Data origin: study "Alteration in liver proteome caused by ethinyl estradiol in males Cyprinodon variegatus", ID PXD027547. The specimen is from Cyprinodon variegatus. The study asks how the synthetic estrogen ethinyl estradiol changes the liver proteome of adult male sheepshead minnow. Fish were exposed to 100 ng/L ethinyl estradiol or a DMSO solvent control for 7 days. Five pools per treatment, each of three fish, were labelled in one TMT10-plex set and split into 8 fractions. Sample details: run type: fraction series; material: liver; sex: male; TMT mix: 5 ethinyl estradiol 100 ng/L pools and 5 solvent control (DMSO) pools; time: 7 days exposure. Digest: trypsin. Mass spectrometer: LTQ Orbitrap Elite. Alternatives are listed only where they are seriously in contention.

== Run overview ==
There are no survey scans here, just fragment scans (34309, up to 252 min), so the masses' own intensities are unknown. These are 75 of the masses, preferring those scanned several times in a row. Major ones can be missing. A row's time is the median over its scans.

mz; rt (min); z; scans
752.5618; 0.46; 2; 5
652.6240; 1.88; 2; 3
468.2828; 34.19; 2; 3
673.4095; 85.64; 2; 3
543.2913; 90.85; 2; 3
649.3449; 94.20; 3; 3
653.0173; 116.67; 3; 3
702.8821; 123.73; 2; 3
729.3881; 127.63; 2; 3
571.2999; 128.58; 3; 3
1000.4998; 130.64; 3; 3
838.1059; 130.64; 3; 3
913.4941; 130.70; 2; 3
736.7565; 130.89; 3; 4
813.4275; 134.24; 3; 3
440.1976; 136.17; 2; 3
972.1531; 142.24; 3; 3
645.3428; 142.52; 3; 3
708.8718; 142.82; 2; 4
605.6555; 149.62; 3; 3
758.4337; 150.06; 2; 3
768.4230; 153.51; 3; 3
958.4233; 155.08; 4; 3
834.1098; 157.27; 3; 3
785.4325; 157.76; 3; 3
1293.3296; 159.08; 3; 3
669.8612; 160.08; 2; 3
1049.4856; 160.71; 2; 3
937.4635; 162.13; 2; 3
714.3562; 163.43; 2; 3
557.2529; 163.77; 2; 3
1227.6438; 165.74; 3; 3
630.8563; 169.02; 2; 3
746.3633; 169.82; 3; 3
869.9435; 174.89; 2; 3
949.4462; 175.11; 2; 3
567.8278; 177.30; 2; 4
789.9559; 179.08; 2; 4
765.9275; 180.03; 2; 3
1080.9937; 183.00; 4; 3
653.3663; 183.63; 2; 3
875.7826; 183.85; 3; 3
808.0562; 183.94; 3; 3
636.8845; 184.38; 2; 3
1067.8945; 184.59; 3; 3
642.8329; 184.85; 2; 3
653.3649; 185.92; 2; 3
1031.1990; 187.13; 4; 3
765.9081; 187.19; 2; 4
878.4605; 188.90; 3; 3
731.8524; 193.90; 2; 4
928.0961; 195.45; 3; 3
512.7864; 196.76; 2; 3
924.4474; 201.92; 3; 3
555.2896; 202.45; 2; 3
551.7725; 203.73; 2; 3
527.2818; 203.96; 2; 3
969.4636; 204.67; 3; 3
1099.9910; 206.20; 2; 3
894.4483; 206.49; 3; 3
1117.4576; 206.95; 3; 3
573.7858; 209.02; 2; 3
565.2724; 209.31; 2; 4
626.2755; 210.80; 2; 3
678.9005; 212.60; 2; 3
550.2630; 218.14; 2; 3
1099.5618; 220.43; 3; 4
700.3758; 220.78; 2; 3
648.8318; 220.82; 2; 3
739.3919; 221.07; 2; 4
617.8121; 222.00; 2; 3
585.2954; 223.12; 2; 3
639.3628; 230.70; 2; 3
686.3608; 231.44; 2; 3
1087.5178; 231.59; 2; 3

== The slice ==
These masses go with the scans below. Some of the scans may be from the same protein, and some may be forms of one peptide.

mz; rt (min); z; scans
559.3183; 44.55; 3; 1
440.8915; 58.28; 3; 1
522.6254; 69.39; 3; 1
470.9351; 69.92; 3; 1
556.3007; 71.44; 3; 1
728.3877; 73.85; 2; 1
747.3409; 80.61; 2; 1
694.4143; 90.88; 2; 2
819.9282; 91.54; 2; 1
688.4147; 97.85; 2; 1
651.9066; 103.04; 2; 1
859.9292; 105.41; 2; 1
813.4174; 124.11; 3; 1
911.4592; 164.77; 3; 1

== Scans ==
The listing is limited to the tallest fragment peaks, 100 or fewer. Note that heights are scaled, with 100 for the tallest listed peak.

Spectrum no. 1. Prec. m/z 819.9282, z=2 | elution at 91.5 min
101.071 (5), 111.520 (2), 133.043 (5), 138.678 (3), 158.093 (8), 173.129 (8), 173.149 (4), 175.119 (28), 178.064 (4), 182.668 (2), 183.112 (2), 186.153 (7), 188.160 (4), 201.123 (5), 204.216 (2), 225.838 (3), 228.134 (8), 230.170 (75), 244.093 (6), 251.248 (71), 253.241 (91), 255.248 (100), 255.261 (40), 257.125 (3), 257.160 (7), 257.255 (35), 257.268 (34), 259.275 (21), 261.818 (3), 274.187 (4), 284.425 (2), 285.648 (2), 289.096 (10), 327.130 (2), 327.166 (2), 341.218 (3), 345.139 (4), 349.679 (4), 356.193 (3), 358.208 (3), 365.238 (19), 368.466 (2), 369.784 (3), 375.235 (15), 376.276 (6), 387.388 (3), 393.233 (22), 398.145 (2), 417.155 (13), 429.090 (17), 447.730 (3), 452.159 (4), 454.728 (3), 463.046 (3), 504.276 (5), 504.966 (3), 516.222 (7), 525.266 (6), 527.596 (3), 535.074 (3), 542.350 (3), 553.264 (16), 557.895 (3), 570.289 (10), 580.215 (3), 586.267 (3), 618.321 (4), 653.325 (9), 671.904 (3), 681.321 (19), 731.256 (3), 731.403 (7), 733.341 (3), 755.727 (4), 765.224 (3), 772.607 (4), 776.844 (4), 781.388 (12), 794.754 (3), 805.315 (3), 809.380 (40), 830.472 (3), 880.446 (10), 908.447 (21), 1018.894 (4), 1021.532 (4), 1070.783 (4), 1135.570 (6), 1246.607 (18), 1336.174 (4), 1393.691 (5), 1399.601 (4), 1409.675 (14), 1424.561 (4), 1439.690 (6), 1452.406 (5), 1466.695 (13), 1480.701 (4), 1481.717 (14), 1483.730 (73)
Candidates:
1) [TMT6plex]-YC[Carbamidomethyl]QQVLNETVR (prob. 0.99)
Protein: Cytochrome P450, family 20, subfamily A, polypeptide 1 (A0A3Q2E9J9)
Peaks accounted for: 175.12 (y1) | 274.19 (y2) | 375.24 (y3) | 504.28 (y4) | 618.32 (y5) | 731.40 (y6) | 830.47 (y7) | 393.23 (b1) | 553.26 (b2) | 681.32 (b3) | 809.38 (b4) | 908.45 (b5) | 1021.53 (b6) | 1135.57 (b7) | 158.09 (y1-NH3) | 257.16 (y2-NH3) | 358.21 (y3-NH3) | 365.24 (a1) | 525.27 (a2) | 653.33 (a3) | 781.39 (a4) | 327.13 (internal NET-H2O) | 341.22 (internal QVL) | 345.14 (internal NET) | 356.19 (internal QQV) | 417.16 (internal C[Carbamidomethyl]QQ) | 516.22 (internal C[Carbamidomethyl]QQV) | 101.07 (imm. Q) | 133.04 (imm. C(cam)) | 230.17 (cleaved tag)

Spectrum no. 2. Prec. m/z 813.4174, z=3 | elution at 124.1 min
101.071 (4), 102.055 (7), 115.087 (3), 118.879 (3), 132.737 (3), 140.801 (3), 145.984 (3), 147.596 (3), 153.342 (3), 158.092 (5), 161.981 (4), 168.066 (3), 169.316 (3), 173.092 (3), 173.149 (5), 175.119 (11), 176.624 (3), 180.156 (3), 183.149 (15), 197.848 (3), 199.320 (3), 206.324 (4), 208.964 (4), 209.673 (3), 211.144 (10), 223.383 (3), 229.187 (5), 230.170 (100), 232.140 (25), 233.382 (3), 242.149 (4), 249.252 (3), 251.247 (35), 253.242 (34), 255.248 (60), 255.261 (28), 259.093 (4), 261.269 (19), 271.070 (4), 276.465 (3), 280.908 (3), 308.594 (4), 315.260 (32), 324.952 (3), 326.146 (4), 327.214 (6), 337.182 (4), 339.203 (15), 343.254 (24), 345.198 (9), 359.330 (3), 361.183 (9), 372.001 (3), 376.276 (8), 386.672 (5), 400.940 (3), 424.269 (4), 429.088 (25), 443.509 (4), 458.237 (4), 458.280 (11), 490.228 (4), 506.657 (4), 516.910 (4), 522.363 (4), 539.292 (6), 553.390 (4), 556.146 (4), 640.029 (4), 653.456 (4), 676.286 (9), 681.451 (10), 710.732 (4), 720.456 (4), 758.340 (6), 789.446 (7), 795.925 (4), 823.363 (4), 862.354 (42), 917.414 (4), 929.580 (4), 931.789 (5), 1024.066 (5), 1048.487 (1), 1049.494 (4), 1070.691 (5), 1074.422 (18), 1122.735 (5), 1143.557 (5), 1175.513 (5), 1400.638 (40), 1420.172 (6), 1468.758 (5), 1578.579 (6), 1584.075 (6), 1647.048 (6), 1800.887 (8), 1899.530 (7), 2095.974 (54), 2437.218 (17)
Candidates:
1) [TMT6plex]-LPLQLEDAVRPDGEGEEEGR (prob. 0.99)
Protein: Aspartate--tRNA ligase, cytoplasmic (A0A3Q2CH56)
Peaks accounted for: 175.12 (y1) | 232.14 (y2) | 361.18 (y3) | 490.23 (y4) | 676.29 (y6) | 862.35 (y8) | 1074.42 (y10) | 1400.64 (y13) | 758.34 (y14 2+) | 2095.97 (y19) | 1048.49 (y19 2+) | 343.25 (b1) | 553.39 (b3) | 681.45 (b4) | 158.09 (y1-NH3) | 315.26 (a1) | 653.46 (a4) | 327.21 (internal AVR) | 339.20 (internal PLQ) | 424.27 (internal AVRP) | 101.07 (imm. Q) | 102.06 (imm. E) | 230.17 (cleaved tag)

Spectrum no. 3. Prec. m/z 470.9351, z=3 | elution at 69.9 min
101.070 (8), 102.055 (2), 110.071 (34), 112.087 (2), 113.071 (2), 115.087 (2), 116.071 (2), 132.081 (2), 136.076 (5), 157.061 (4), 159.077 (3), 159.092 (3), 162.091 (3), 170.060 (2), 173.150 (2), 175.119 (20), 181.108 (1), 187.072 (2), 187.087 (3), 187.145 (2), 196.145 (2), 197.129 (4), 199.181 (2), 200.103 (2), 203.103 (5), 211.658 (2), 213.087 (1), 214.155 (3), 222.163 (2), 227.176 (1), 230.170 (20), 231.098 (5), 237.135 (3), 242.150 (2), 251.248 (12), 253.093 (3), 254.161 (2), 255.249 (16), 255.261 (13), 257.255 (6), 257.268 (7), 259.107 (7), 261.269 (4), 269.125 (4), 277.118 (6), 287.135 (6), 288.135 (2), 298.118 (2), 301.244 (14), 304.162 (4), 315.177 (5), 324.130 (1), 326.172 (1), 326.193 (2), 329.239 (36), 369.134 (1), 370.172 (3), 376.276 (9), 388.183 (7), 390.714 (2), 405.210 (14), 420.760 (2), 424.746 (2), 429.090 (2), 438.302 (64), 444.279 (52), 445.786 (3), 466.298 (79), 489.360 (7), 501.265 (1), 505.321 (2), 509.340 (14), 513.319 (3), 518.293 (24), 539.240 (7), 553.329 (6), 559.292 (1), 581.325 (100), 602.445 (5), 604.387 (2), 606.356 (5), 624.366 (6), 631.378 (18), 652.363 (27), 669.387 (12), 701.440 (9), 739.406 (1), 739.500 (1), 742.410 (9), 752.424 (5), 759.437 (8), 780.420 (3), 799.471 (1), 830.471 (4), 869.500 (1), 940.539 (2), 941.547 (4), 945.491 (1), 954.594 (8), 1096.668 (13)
Candidates:
1) [TMT6plex]-VHDAQLLTER (prob. 0.99)
Protein: Aspartate--tRNA ligase, cytoplasmic (A0A3Q2CH56)
Peaks accounted for: 175.12 (y1) | 304.16 (y2) | 405.21 (y3) | 518.29 (y4) | 631.38 (y5) | 759.44 (y6) | 830.47 (y7) | 329.24 (b1) | 466.30 (b2) | 581.33 (b3) | 652.36 (b4) | 780.42 (b5) | 390.71 (b5 2+) | 287.14 (y2-NH3) | 388.18 (y3-NH3) | 501.27 (y4-NH3) | 742.41 (y6-NH3) | 301.24 (a1) | 438.30 (a2) | 553.33 (a3) | 624.37 (a4) | 752.42 (a5) | 159.08 (internal DA-CO) | 187.07 (internal DA) | 199.18 (internal LL-CO) | 200.10 (internal AQ) | 203.10 (internal TE-CO) | 213.09 (internal TE-H2O) | 214.16 (internal QL-CO) | 227.18 (internal LL) | 231.10 (internal TE) | 242.15 (internal QL) | 253.09 (internal HD) | 324.13 (internal HDA) | 101.07 (imm. Q) | 102.06 (imm. E) | 110.07 (imm. H) | 112.09 (imm. R-NH3) | 230.17 (cleaved tag)

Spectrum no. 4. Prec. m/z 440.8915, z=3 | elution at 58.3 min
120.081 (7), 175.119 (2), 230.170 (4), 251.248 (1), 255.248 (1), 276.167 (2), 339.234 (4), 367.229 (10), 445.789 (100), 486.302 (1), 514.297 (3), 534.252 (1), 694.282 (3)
Candidates:
1) [TMT6plex]-HFLC[Carbamidomethyl]EETR (prob. 0.99)
Protein: SEC14-like lipid binding 7 (A0A3Q2DXC8)
Peaks accounted for: 175.12 (y1) | 276.17 (y2) | 534.25 (y4) | 694.28 (y5) | 367.23 (b1) | 514.30 (b2) | 339.23 (a1) | 486.30 (a2) | 120.08 (imm. F) | 230.17 (cleaved tag)

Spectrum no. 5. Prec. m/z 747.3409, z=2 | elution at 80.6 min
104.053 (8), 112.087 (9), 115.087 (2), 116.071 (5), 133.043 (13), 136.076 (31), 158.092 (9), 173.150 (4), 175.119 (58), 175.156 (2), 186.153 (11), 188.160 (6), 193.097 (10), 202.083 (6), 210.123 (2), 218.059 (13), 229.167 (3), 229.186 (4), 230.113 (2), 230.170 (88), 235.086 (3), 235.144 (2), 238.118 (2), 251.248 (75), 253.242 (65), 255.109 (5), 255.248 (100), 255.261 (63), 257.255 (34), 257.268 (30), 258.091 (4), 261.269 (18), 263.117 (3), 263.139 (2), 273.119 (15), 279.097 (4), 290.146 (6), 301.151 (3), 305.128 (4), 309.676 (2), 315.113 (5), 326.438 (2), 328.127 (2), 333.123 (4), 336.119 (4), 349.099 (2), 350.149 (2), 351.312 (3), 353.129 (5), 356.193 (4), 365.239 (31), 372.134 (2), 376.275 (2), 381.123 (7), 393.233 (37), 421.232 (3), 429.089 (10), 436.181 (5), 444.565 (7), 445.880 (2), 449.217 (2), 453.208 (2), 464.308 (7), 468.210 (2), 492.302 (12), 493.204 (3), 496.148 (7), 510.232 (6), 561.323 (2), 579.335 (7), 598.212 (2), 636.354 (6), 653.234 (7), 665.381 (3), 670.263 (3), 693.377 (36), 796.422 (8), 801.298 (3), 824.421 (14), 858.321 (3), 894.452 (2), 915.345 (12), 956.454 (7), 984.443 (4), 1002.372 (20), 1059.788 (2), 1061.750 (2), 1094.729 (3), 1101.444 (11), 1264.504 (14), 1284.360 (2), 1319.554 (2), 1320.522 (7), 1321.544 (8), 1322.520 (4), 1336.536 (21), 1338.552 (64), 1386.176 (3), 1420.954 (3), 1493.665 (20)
Candidates:
1) [TMT6plex]-YVSGGMC[Carbamidomethyl]GYDR (prob. 0.99)
Protein: SEC14-like lipid binding 7 (A0A3Q2DXC8)
Peaks accounted for: 175.12 (y1) | 290.15 (y2) | 453.21 (y3) | 510.23 (y4) | 670.26 (y5) | 801.30 (y6) | 858.32 (y7) | 915.35 (y8) | 1002.37 (y9) | 1101.44 (y10) | 393.23 (b1) | 492.30 (b2) | 579.34 (b3) | 636.35 (b4) | 693.38 (b5) | 824.42 (b6) | 984.44 (b7) | 1319.55 (b10) | 158.09 (y1-NH3) | 273.12 (y2-NH3) | 436.18 (y3-NH3) | 493.20 (y4-NH3) | 653.23 (y5-NH3) | 561.32 (b3-H2O) | 365.24 (a1) | 464.31 (a2) | 665.38 (a5) | 796.42 (a6) | 956.45 (a7) | 1493.67 (prec) | 202.08 (internal SGG) | 301.15 (internal VSGG) | 333.12 (internal SGGM) | 336.12 (internal GYD) | 349.10 (internal GMC[Carbamidomethyl]) | 381.12 (internal C[Carbamidomethyl]GY) | 496.15 (internal C[Carbamidomethyl]GYD) | 104.05 (imm. M) | 112.09 (imm. R-NH3) | 133.04 (imm. C(cam)) | 136.08 (imm. Y) | 230.17 (cleaved tag)

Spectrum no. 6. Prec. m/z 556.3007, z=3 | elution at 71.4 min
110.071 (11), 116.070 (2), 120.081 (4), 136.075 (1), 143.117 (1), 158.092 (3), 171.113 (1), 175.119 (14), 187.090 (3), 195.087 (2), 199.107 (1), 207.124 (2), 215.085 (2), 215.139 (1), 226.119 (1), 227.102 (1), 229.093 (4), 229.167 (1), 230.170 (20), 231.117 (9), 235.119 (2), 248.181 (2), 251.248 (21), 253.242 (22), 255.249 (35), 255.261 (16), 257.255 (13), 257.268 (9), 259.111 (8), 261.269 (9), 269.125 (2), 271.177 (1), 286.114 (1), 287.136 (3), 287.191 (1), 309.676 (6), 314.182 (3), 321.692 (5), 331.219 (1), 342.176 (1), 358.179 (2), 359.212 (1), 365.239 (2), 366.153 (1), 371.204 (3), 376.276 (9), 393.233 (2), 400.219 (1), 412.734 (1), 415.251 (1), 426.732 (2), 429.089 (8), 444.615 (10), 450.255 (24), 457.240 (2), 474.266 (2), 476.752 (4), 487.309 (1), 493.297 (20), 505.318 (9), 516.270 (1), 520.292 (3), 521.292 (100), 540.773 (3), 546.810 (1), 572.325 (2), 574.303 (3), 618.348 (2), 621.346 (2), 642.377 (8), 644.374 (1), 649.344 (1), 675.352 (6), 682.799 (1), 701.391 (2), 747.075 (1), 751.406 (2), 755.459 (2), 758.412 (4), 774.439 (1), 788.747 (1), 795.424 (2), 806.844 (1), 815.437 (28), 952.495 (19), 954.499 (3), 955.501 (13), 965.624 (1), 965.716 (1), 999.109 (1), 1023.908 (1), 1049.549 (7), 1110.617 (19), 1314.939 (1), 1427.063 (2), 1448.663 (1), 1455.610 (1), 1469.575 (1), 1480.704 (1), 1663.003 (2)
Candidates:
1) [TMT6plex]-YGAPPHGGGGIGLER (prob. 0.99)
Protein: Aspartate--tRNA ligase, cytoplasmic (A0A3Q2CH56)
Peaks accounted for: 175.12 (y1) | 474.27 (y4) | 644.37 (y6) | 701.39 (y7) | 758.41 (y8) | 815.44 (y9) | 952.50 (y10) | 476.75 (y10 2+) | 1049.55 (y11) | 393.23 (b1) | 450.26 (b2) | 521.29 (b3) | 618.35 (b4) | 426.73 (b6 2+) | 540.77 (b10 2+) | 158.09 (y1-NH3) | 287.14 (y2-NH3) | 400.22 (y3-NH3) | 457.24 (y4-NH3) | 516.27 (y11-H2O 2+) | 365.24 (a1) | 493.30 (a3) | 143.12 (internal GI-CO) | 171.11 (internal GI) | 195.09 (internal HG) | 207.12 (internal PH-CO) | 226.12 (internal GAP) | 229.09 (internal GGGG) | 235.12 (internal PH) | 110.07 (imm. H) | 136.08 (imm. Y) | 230.17 (cleaved tag)

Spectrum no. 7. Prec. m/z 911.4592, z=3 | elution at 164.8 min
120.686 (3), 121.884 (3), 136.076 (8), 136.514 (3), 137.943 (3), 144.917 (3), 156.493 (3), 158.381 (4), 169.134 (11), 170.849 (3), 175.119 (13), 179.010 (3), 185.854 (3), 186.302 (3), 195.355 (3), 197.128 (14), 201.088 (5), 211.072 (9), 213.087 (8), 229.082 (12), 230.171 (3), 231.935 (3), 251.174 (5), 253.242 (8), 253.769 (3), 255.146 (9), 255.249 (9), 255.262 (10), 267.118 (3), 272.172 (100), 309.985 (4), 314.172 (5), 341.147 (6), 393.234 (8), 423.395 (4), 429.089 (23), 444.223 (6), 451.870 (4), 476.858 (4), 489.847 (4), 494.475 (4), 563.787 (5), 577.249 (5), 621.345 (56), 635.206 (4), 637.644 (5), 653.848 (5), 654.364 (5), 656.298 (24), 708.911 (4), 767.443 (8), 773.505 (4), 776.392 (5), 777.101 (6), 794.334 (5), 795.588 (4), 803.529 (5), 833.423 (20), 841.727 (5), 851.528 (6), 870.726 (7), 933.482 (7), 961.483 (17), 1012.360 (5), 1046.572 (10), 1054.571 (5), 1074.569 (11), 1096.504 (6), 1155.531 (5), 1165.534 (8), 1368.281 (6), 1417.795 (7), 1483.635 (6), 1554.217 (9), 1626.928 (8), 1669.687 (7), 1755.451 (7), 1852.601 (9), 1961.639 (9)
Candidates:
1) [TMT6plex]-YIDPDQLPVVYGGTLTDPDGDPR (prob. 0.90)
Protein: SEC14-like lipid binding 7 (A0A3Q2DXC8)
Peaks accounted for: 175.12 (y1) | 272.17 (y2) | 444.22 (y4) | 656.30 (y6) | 393.23 (b1) | 621.35 (b3) | 833.42 (b5) | 961.48 (b6) | 1074.57 (b7) | 255.15 (y2-NH3) | 933.48 (a6) | 1046.57 (a7) | 169.13 (internal PV-CO) | 197.13 (internal PV) | 213.09 (internal DP) | 341.15 (internal PDQ) | 136.08 (imm. Y) | 230.17 (cleaved tag)

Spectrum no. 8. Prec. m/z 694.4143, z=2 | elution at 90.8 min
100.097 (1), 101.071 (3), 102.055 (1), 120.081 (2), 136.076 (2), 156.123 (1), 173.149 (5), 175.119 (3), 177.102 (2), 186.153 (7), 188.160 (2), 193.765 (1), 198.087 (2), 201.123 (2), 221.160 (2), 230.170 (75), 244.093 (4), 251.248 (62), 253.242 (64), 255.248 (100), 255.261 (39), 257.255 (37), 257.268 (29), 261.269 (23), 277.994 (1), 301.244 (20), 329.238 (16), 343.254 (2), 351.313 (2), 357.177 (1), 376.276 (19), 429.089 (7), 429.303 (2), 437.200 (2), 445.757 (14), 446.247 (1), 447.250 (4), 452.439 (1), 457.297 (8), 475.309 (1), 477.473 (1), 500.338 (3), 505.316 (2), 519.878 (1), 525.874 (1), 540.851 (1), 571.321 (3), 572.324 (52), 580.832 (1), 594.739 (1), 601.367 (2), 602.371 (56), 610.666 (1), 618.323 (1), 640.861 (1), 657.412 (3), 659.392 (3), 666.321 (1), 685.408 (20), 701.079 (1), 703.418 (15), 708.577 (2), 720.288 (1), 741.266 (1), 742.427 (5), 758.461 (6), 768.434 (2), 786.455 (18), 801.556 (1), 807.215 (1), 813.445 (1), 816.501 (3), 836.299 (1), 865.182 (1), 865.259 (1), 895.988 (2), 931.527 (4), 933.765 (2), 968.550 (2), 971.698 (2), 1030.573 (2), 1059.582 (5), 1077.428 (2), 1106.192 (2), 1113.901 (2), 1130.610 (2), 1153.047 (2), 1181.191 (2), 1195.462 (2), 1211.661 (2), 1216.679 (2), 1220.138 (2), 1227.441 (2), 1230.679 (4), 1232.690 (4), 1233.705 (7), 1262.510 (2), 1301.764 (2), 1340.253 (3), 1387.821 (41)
Candidates:
1) [TMT6plex]-VQDLTPEK[TMT6plex] (prob. 0.99)
Protein: Aspartate--tRNA ligase, cytoplasmic (A0A3Q2CH56)
Peaks accounted for: 376.28 (y1) | 505.32 (y2) | 602.37 (y3) | 703.42 (y4) | 816.50 (y5) | 931.53 (y6) | 1059.58 (y7) | 329.24 (b1) | 457.30 (b2) | 572.32 (b3) | 685.41 (b4) | 786.46 (b5) | 301.24 (a1) | 429.30 (a2) | 657.41 (a4) | 758.46 (a5) | 1387.82 (prec) | 357.18 (internal QDL) | 101.07 (imm. Q) | 102.06 (imm. E) | 230.17 (cleaved tag)

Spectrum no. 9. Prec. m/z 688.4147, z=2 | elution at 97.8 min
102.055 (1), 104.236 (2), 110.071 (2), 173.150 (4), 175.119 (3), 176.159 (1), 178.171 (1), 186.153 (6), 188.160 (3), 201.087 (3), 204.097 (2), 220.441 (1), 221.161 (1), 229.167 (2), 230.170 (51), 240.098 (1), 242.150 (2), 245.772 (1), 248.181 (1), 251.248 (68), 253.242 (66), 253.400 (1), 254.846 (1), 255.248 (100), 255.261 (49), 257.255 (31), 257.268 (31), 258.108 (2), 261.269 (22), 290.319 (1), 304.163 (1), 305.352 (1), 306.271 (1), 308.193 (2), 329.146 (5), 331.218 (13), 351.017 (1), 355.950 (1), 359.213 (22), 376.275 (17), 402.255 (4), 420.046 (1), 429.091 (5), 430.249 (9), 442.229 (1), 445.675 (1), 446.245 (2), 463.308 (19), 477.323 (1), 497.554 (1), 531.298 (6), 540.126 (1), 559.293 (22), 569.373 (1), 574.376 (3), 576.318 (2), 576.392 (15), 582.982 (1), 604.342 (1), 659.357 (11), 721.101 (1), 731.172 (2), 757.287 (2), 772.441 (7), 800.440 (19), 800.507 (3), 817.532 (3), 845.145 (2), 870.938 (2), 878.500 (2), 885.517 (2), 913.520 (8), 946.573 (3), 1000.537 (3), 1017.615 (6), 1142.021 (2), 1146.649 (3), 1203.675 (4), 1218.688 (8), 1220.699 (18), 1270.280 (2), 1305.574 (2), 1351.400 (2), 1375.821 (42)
Candidates:
1) [TMT6plex]-EAEQLLSK[TMT6plex] (prob. 0.98)
Protein: Proteasome activator complex subunit 1 (A0A3Q2CAW6)
Peaks accounted for: 376.28 (y1) | 463.31 (y2) | 576.39 (y3) | 817.53 (y5) | 946.57 (y6) | 1017.62 (y7) | 359.21 (b1) | 430.25 (b2) | 559.29 (b3) | 800.44 (b5) | 913.52 (b6) | 800.51 (y5-NH3) | 331.22 (a1) | 402.26 (a2) | 531.30 (a3) | 772.44 (a5) | 1375.82 (prec) | 329.15 (internal AEQ) | 442.23 (internal AEQL) | 102.06 (imm. E) | 230.17 (cleaved tag)

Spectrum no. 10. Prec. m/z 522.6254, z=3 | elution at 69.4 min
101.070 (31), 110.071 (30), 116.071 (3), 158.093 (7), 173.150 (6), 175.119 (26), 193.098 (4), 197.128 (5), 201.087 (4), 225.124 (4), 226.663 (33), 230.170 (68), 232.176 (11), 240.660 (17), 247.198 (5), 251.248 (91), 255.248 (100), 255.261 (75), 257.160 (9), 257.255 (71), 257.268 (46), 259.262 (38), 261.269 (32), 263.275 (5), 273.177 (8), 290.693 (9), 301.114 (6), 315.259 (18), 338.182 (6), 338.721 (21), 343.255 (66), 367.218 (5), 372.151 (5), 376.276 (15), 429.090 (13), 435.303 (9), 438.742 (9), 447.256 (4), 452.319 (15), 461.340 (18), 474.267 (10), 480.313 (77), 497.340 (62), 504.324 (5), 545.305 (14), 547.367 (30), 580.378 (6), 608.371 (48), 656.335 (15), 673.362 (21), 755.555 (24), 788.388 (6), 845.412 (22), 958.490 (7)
Candidates:
1) [TMT6plex]-LHQLGDQAAEVR (prob. 0.99)
Protein: Cytochrome P450, family 20, subfamily A, polypeptide 1 (A0A3Q2E9J9)
Peaks accounted for: 175.12 (y1) | 474.27 (y4) | 545.31 (y5) | 673.36 (y6) | 788.39 (y7) | 845.41 (y8) | 958.49 (y9) | 343.26 (b1) | 480.31 (b2) | 240.66 (b2 2+) | 608.37 (b3) | 447.26 (b6 2+) | 158.09 (y1-NH3) | 257.16 (y2-NH3) | 656.34 (y6-NH3) | 438.74 (b6-NH3 2+) | 315.26 (a1) | 452.32 (a2) | 580.38 (a3) | 301.11 (internal GDQ) | 372.15 (internal GDQA) | 101.07 (imm. Q) | 110.07 (imm. H) | 230.17 (cleaved tag)

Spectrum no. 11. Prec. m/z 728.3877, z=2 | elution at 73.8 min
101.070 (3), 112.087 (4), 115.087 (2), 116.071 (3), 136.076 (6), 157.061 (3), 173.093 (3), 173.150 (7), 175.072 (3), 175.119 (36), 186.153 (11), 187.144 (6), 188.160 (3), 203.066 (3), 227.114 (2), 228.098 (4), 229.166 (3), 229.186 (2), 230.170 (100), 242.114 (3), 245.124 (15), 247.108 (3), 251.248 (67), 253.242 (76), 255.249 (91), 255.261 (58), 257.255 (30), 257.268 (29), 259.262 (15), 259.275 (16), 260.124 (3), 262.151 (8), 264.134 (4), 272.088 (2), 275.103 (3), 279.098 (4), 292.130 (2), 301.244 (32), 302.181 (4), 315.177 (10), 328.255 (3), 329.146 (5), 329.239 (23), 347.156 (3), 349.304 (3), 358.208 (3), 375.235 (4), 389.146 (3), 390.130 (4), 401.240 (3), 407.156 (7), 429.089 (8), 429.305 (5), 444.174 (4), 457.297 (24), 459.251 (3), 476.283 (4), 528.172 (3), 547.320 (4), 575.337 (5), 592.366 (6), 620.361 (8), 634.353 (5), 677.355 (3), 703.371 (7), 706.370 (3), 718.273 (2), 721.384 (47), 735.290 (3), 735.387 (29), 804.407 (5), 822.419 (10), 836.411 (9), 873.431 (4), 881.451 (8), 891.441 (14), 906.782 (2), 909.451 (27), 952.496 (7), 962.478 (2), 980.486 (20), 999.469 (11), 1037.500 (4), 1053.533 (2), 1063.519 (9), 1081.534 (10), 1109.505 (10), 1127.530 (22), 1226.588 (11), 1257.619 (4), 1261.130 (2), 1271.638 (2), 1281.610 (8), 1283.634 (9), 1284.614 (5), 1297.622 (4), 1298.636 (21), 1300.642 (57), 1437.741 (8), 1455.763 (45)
Candidates:
1) [TMT6plex]-VQYDSSATISR (prob. 0.99)
Protein: SEC14-like lipid binding 7 (A0A3Q2DXC8)
Peaks accounted for: 175.12 (y1) | 262.15 (y2) | 375.24 (y3) | 476.28 (y4) | 547.32 (y5) | 634.35 (y6) | 721.38 (y7) | 836.41 (y8) | 999.47 (y9) | 1127.53 (y10) | 329.24 (b1) | 457.30 (b2) | 620.36 (b3) | 735.39 (b4) | 822.42 (b5) | 909.45 (b6) | 980.49 (b7) | 1081.53 (b8) | 245.12 (y2-NH3) | 358.21 (y3-NH3) | 459.25 (y4-NH3) | 703.37 (y7-H2O) | 804.41 (b5-H2O) | 891.44 (b6-H2O) | 962.48 (b7-H2O) | 1063.52 (b8-H2O) | 301.24 (a1) | 429.31 (a2) | 592.37 (a3) | 881.45 (a6) | 952.50 (a7) | 1455.76 (prec) | 242.11 (internal SAT-H2O) | 260.12 (internal SAT) | 347.16 (internal SSAT) | 407.16 (internal QYD) | 101.07 (imm. Q) | 112.09 (imm. R-NH3) | 136.08 (imm. Y) | 230.17 (cleaved tag)

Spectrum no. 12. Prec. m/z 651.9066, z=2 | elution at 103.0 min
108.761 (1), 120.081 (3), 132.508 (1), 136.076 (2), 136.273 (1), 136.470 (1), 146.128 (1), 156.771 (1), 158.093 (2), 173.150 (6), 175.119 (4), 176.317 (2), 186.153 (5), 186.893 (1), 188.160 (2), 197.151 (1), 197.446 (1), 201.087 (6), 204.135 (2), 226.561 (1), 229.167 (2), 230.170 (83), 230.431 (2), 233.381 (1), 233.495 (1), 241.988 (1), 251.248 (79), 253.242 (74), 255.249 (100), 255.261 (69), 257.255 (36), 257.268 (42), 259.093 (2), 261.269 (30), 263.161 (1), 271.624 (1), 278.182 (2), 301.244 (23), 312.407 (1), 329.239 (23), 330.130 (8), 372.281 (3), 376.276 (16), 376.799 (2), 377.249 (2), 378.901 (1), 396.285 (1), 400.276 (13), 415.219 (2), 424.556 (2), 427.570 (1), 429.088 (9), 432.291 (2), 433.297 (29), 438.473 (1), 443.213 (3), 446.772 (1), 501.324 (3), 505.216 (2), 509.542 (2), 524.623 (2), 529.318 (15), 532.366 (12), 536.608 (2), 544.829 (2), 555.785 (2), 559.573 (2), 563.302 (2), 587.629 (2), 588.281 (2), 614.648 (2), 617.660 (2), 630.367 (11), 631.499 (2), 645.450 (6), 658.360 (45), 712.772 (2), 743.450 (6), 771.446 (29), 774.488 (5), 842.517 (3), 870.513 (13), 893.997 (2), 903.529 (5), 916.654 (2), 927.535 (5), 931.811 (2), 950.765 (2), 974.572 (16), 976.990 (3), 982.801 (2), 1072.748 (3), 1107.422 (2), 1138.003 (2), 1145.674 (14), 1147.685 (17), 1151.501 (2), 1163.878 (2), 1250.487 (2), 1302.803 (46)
Candidates:
1) [TMT6plex]-VAEELVGK[TMT6plex] (prob. 0.99)
Protein: Cytochrome P450, family 20, subfamily A, polypeptide 1 (A0A3Q2E9J9)
Peaks accounted for: 376.28 (y1) | 433.30 (y2) | 532.37 (y3) | 645.45 (y4) | 774.49 (y5) | 903.53 (y6) | 974.57 (y7) | 329.24 (b1) | 400.28 (b2) | 529.32 (b3) | 658.36 (b4) | 771.45 (b5) | 870.51 (b6) | 927.54 (b7) | 301.24 (a1) | 372.28 (a2) | 501.32 (a3) | 630.37 (a4) | 743.45 (a5) | 842.52 (a6) | 1302.80 (prec) | 330.13 (internal AEE) | 443.21 (internal AEEL) | 230.17 (cleaved tag)

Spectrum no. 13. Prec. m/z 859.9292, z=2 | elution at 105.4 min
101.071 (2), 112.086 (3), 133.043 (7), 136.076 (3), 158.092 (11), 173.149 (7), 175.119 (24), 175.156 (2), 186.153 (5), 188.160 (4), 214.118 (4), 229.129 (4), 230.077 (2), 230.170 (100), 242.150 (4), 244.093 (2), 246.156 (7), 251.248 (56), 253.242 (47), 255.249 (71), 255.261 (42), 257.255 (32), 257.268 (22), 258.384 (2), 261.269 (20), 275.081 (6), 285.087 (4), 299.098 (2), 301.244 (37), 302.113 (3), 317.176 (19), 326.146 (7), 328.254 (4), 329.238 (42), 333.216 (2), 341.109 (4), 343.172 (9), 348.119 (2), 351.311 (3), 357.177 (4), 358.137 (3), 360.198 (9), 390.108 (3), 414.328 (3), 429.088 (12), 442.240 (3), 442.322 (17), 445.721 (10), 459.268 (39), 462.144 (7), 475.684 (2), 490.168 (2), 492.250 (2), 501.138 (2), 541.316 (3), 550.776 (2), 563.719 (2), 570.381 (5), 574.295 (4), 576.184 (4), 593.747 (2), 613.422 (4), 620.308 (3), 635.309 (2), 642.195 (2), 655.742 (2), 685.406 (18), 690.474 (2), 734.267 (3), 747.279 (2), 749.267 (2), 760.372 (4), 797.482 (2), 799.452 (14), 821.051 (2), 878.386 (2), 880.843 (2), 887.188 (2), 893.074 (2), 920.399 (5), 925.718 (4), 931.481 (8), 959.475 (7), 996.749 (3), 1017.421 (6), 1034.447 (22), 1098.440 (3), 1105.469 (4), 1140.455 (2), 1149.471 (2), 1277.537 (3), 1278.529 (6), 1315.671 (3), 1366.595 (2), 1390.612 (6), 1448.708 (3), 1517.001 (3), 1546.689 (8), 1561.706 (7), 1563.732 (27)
Candidates:
1) [TMT6plex]-VIQDNC[Carbamidomethyl]WDVNAR (prob. 0.99)
Protein: 2-amino-3-carboxymuconate-6-semialdehyde decarboxylase (A0A3Q2EHB3)
Peaks accounted for: 175.12 (y1) | 246.16 (y2) | 360.20 (y3) | 459.27 (y4) | 574.30 (y5) | 760.37 (y6) | 920.40 (y7) | 1034.45 (y8) | 1149.47 (y9) | 1277.54 (y10) | 1390.61 (y11) | 329.24 (b1) | 442.32 (b2) | 570.38 (b3) | 685.41 (b4) | 799.45 (b5) | 959.48 (b6) | 158.09 (y1-NH3) | 229.13 (y2-NH3) | 343.17 (y3-NH3) | 442.24 (y4-NH3) | 1017.42 (y8-NH3) | 301.24 (a1) | 414.33 (a2) | 931.48 (a6) | 357.18 (internal IQD) | 358.14 (internal QDN) | 390.11 (internal DNC[Carbamidomethyl]) | 462.14 (internal C[Carbamidomethyl]WD) | 576.18 (internal DNC[Carbamidomethyl]W) | 101.07 (imm. Q) | 112.09 (imm. R-NH3) | 133.04 (imm. C(cam)) | 230.17 (cleaved tag)

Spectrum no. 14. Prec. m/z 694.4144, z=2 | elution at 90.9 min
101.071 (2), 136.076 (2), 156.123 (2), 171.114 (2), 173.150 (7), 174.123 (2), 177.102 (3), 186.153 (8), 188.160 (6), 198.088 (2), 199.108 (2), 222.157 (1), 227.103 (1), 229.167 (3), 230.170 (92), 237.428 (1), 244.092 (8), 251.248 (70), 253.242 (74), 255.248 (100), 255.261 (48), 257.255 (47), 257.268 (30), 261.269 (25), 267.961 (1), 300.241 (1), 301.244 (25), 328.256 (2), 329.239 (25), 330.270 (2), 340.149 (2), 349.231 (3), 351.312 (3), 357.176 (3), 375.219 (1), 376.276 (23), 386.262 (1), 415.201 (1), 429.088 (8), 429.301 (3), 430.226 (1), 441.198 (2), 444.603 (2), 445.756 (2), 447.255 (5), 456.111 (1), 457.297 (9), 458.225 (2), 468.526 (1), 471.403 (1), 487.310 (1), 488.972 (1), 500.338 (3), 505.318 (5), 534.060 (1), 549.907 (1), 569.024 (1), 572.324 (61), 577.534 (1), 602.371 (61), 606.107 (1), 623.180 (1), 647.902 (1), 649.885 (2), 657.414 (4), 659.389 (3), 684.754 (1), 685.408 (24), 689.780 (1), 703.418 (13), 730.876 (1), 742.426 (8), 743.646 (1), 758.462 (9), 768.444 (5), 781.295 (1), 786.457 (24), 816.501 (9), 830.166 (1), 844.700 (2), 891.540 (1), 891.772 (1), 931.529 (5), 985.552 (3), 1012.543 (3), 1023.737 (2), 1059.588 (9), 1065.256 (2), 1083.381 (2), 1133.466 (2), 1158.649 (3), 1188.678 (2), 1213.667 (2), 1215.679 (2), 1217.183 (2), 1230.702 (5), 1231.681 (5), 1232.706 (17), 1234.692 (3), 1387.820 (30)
The same precursor as scan 8 and at about the same time. The peaks in common include that scan's b5, y1, y2, y3, y4, y5, y6 and y7.
Candidates:
1) [TMT6plex]-VQDLTPEK[TMT6plex] (prob. 0.99)
Protein: Aspartate--tRNA ligase, cytoplasmic (A0A3Q2CH56)
Peaks accounted for: 376.28 (y1) | 505.32 (y2) | 602.37 (y3) | 703.42 (y4) | 816.50 (y5) | 931.53 (y6) | 1059.59 (y7) | 329.24 (b1) | 457.30 (b2) | 572.32 (b3) | 685.41 (b4) | 786.46 (b5) | 1012.54 (b7) | 487.31 (y2-H2O) | 768.44 (b5-H2O) | 301.24 (a1) | 429.30 (a2) | 657.41 (a4) | 758.46 (a5) | 1387.82 (prec) | 357.18 (internal QDL) | 458.23 (internal QDLT) | 101.07 (imm. Q) | 230.17 (cleaved tag)

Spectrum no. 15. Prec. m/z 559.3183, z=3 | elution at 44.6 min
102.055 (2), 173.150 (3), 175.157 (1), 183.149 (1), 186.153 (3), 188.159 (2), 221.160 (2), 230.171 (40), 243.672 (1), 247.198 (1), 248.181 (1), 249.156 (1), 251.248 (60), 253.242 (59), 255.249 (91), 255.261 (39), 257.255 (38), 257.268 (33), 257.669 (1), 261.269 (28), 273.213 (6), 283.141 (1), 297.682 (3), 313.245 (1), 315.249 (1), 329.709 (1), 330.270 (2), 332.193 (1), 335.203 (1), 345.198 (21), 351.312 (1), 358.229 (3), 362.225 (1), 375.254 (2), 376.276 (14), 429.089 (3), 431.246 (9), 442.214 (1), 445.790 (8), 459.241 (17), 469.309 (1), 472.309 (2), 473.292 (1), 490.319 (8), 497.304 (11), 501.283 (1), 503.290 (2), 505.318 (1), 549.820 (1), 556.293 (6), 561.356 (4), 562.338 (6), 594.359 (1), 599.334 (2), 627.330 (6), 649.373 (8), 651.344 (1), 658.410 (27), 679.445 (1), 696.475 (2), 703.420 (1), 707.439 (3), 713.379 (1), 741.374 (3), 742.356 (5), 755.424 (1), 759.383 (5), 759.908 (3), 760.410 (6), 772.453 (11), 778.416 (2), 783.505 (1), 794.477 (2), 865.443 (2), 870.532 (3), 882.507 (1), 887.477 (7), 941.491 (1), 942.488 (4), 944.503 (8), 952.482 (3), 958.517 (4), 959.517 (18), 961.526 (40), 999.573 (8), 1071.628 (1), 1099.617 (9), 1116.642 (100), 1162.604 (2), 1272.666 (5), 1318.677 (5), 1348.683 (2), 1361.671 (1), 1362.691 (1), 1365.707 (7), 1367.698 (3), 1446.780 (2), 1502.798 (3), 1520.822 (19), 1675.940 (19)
Candidates:
1) [TMT6plex]-QRPLSSESGEK[TMT6plex] (prob. 0.90)
Protein: Cell division control protein 42 homolog (A0A3Q2CFM7)
Peaks accounted for: 376.28 (y1) | 505.32 (y2) | 562.34 (y3) | 649.37 (y4) | 778.42 (y5) | 865.44 (y6) | 952.48 (y7) | 358.23 (b1) | 257.67 (b2 2+) | 760.41 (y5-H2O) | 651.34 (y10-NH3 2+) | 497.30 (b2-NH3) | 249.16 (b2-NH3 2+) | 594.36 (b3-NH3) | 297.68 (b3-NH3 2+) | 707.44 (b4-NH3) | 794.48 (b5-NH3) | 1675.94 (prec) | 102.06 (imm. E) | 230.17 (cleaved tag)

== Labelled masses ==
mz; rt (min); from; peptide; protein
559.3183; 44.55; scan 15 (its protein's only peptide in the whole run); [TMT6plex]-QRPLSSESGEK[TMT6plex]; Cell division control protein 42 homolog (A0A3Q2CFM7) (rests on one peptide)
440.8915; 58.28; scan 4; [TMT6plex]-HFLC[Carbamidomethyl]EETR; SEC14-like lipid binding 7 (A0A3Q2DXC8)
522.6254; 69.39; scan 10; [TMT6plex]-LHQLGDQAAEVR; Cytochrome P450, family 20, subfamily A, polypeptide 1 (A0A3Q2E9J9)
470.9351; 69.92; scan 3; [TMT6plex]-VHDAQLLTER; Aspartate--tRNA ligase, cytoplasmic (A0A3Q2CH56)
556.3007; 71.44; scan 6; [TMT6plex]-YGAPPHGGGGIGLER; Aspartate--tRNA ligase, cytoplasmic (A0A3Q2CH56)
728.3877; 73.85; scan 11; [TMT6plex]-VQYDSSATISR; SEC14-like lipid binding 7 (A0A3Q2DXC8)
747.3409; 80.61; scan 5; [TMT6plex]-YVSGGMC[Carbamidomethyl]GYDR; SEC14-like lipid binding 7 (A0A3Q2DXC8)
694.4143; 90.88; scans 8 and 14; [TMT6plex]-VQDLTPEK[TMT6plex]; Aspartate--tRNA ligase, cytoplasmic (A0A3Q2CH56)
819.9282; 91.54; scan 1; [TMT6plex]-YC[Carbamidomethyl]QQVLNETVR; Cytochrome P450, family 20, subfamily A, polypeptide 1 (A0A3Q2E9J9)
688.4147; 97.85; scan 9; [TMT6plex]-EAEQLLSK[TMT6plex]; Proteasome activator complex subunit 1 (A0A3Q2CAW6)
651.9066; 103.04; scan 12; [TMT6plex]-VAEELVGK[TMT6plex]; Cytochrome P450, family 20, subfamily A, polypeptide 1 (A0A3Q2E9J9)
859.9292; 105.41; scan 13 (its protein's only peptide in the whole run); [TMT6plex]-VIQDNC[Carbamidomethyl]WDVNAR; 2-amino-3-carboxymuconate-6-semialdehyde decarboxylase (A0A3Q2EHB3) (rests on one peptide)
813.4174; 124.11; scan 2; [TMT6plex]-LPLQLEDAVRPDGEGEEEGR; Aspartate--tRNA ligase, cytoplasmic (A0A3Q2CH56)
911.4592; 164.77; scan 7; [TMT6plex]-YIDPDQLPVVYGGTLTDPDGDPR; SEC14-like lipid binding 7 (A0A3Q2DXC8)

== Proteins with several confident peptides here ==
- Scans 1, 10 and 12: 3 peptides of Cytochrome P450, family 20, subfamily A, polypeptide 1 (A0A3Q2E9J9). These scans cover residues 146-153, 325-335 and 432-443 of its 465 residues.
- Scans 2, 3, 6, 8 and 14: 4 peptides of Aspartate--tRNA ligase, cytoplasmic (A0A3Q2CH56). These scans cover residues 78-85, 182-201, 462-471 and 491-505 of its 531 residues.
- Scans 4, 5, 7 and 11: 4 peptides of SEC14-like lipid binding 7 (A0A3Q2DXC8). These scans cover residues 10-20, 134-141, 158-180 and 203-213 of its 293 residues.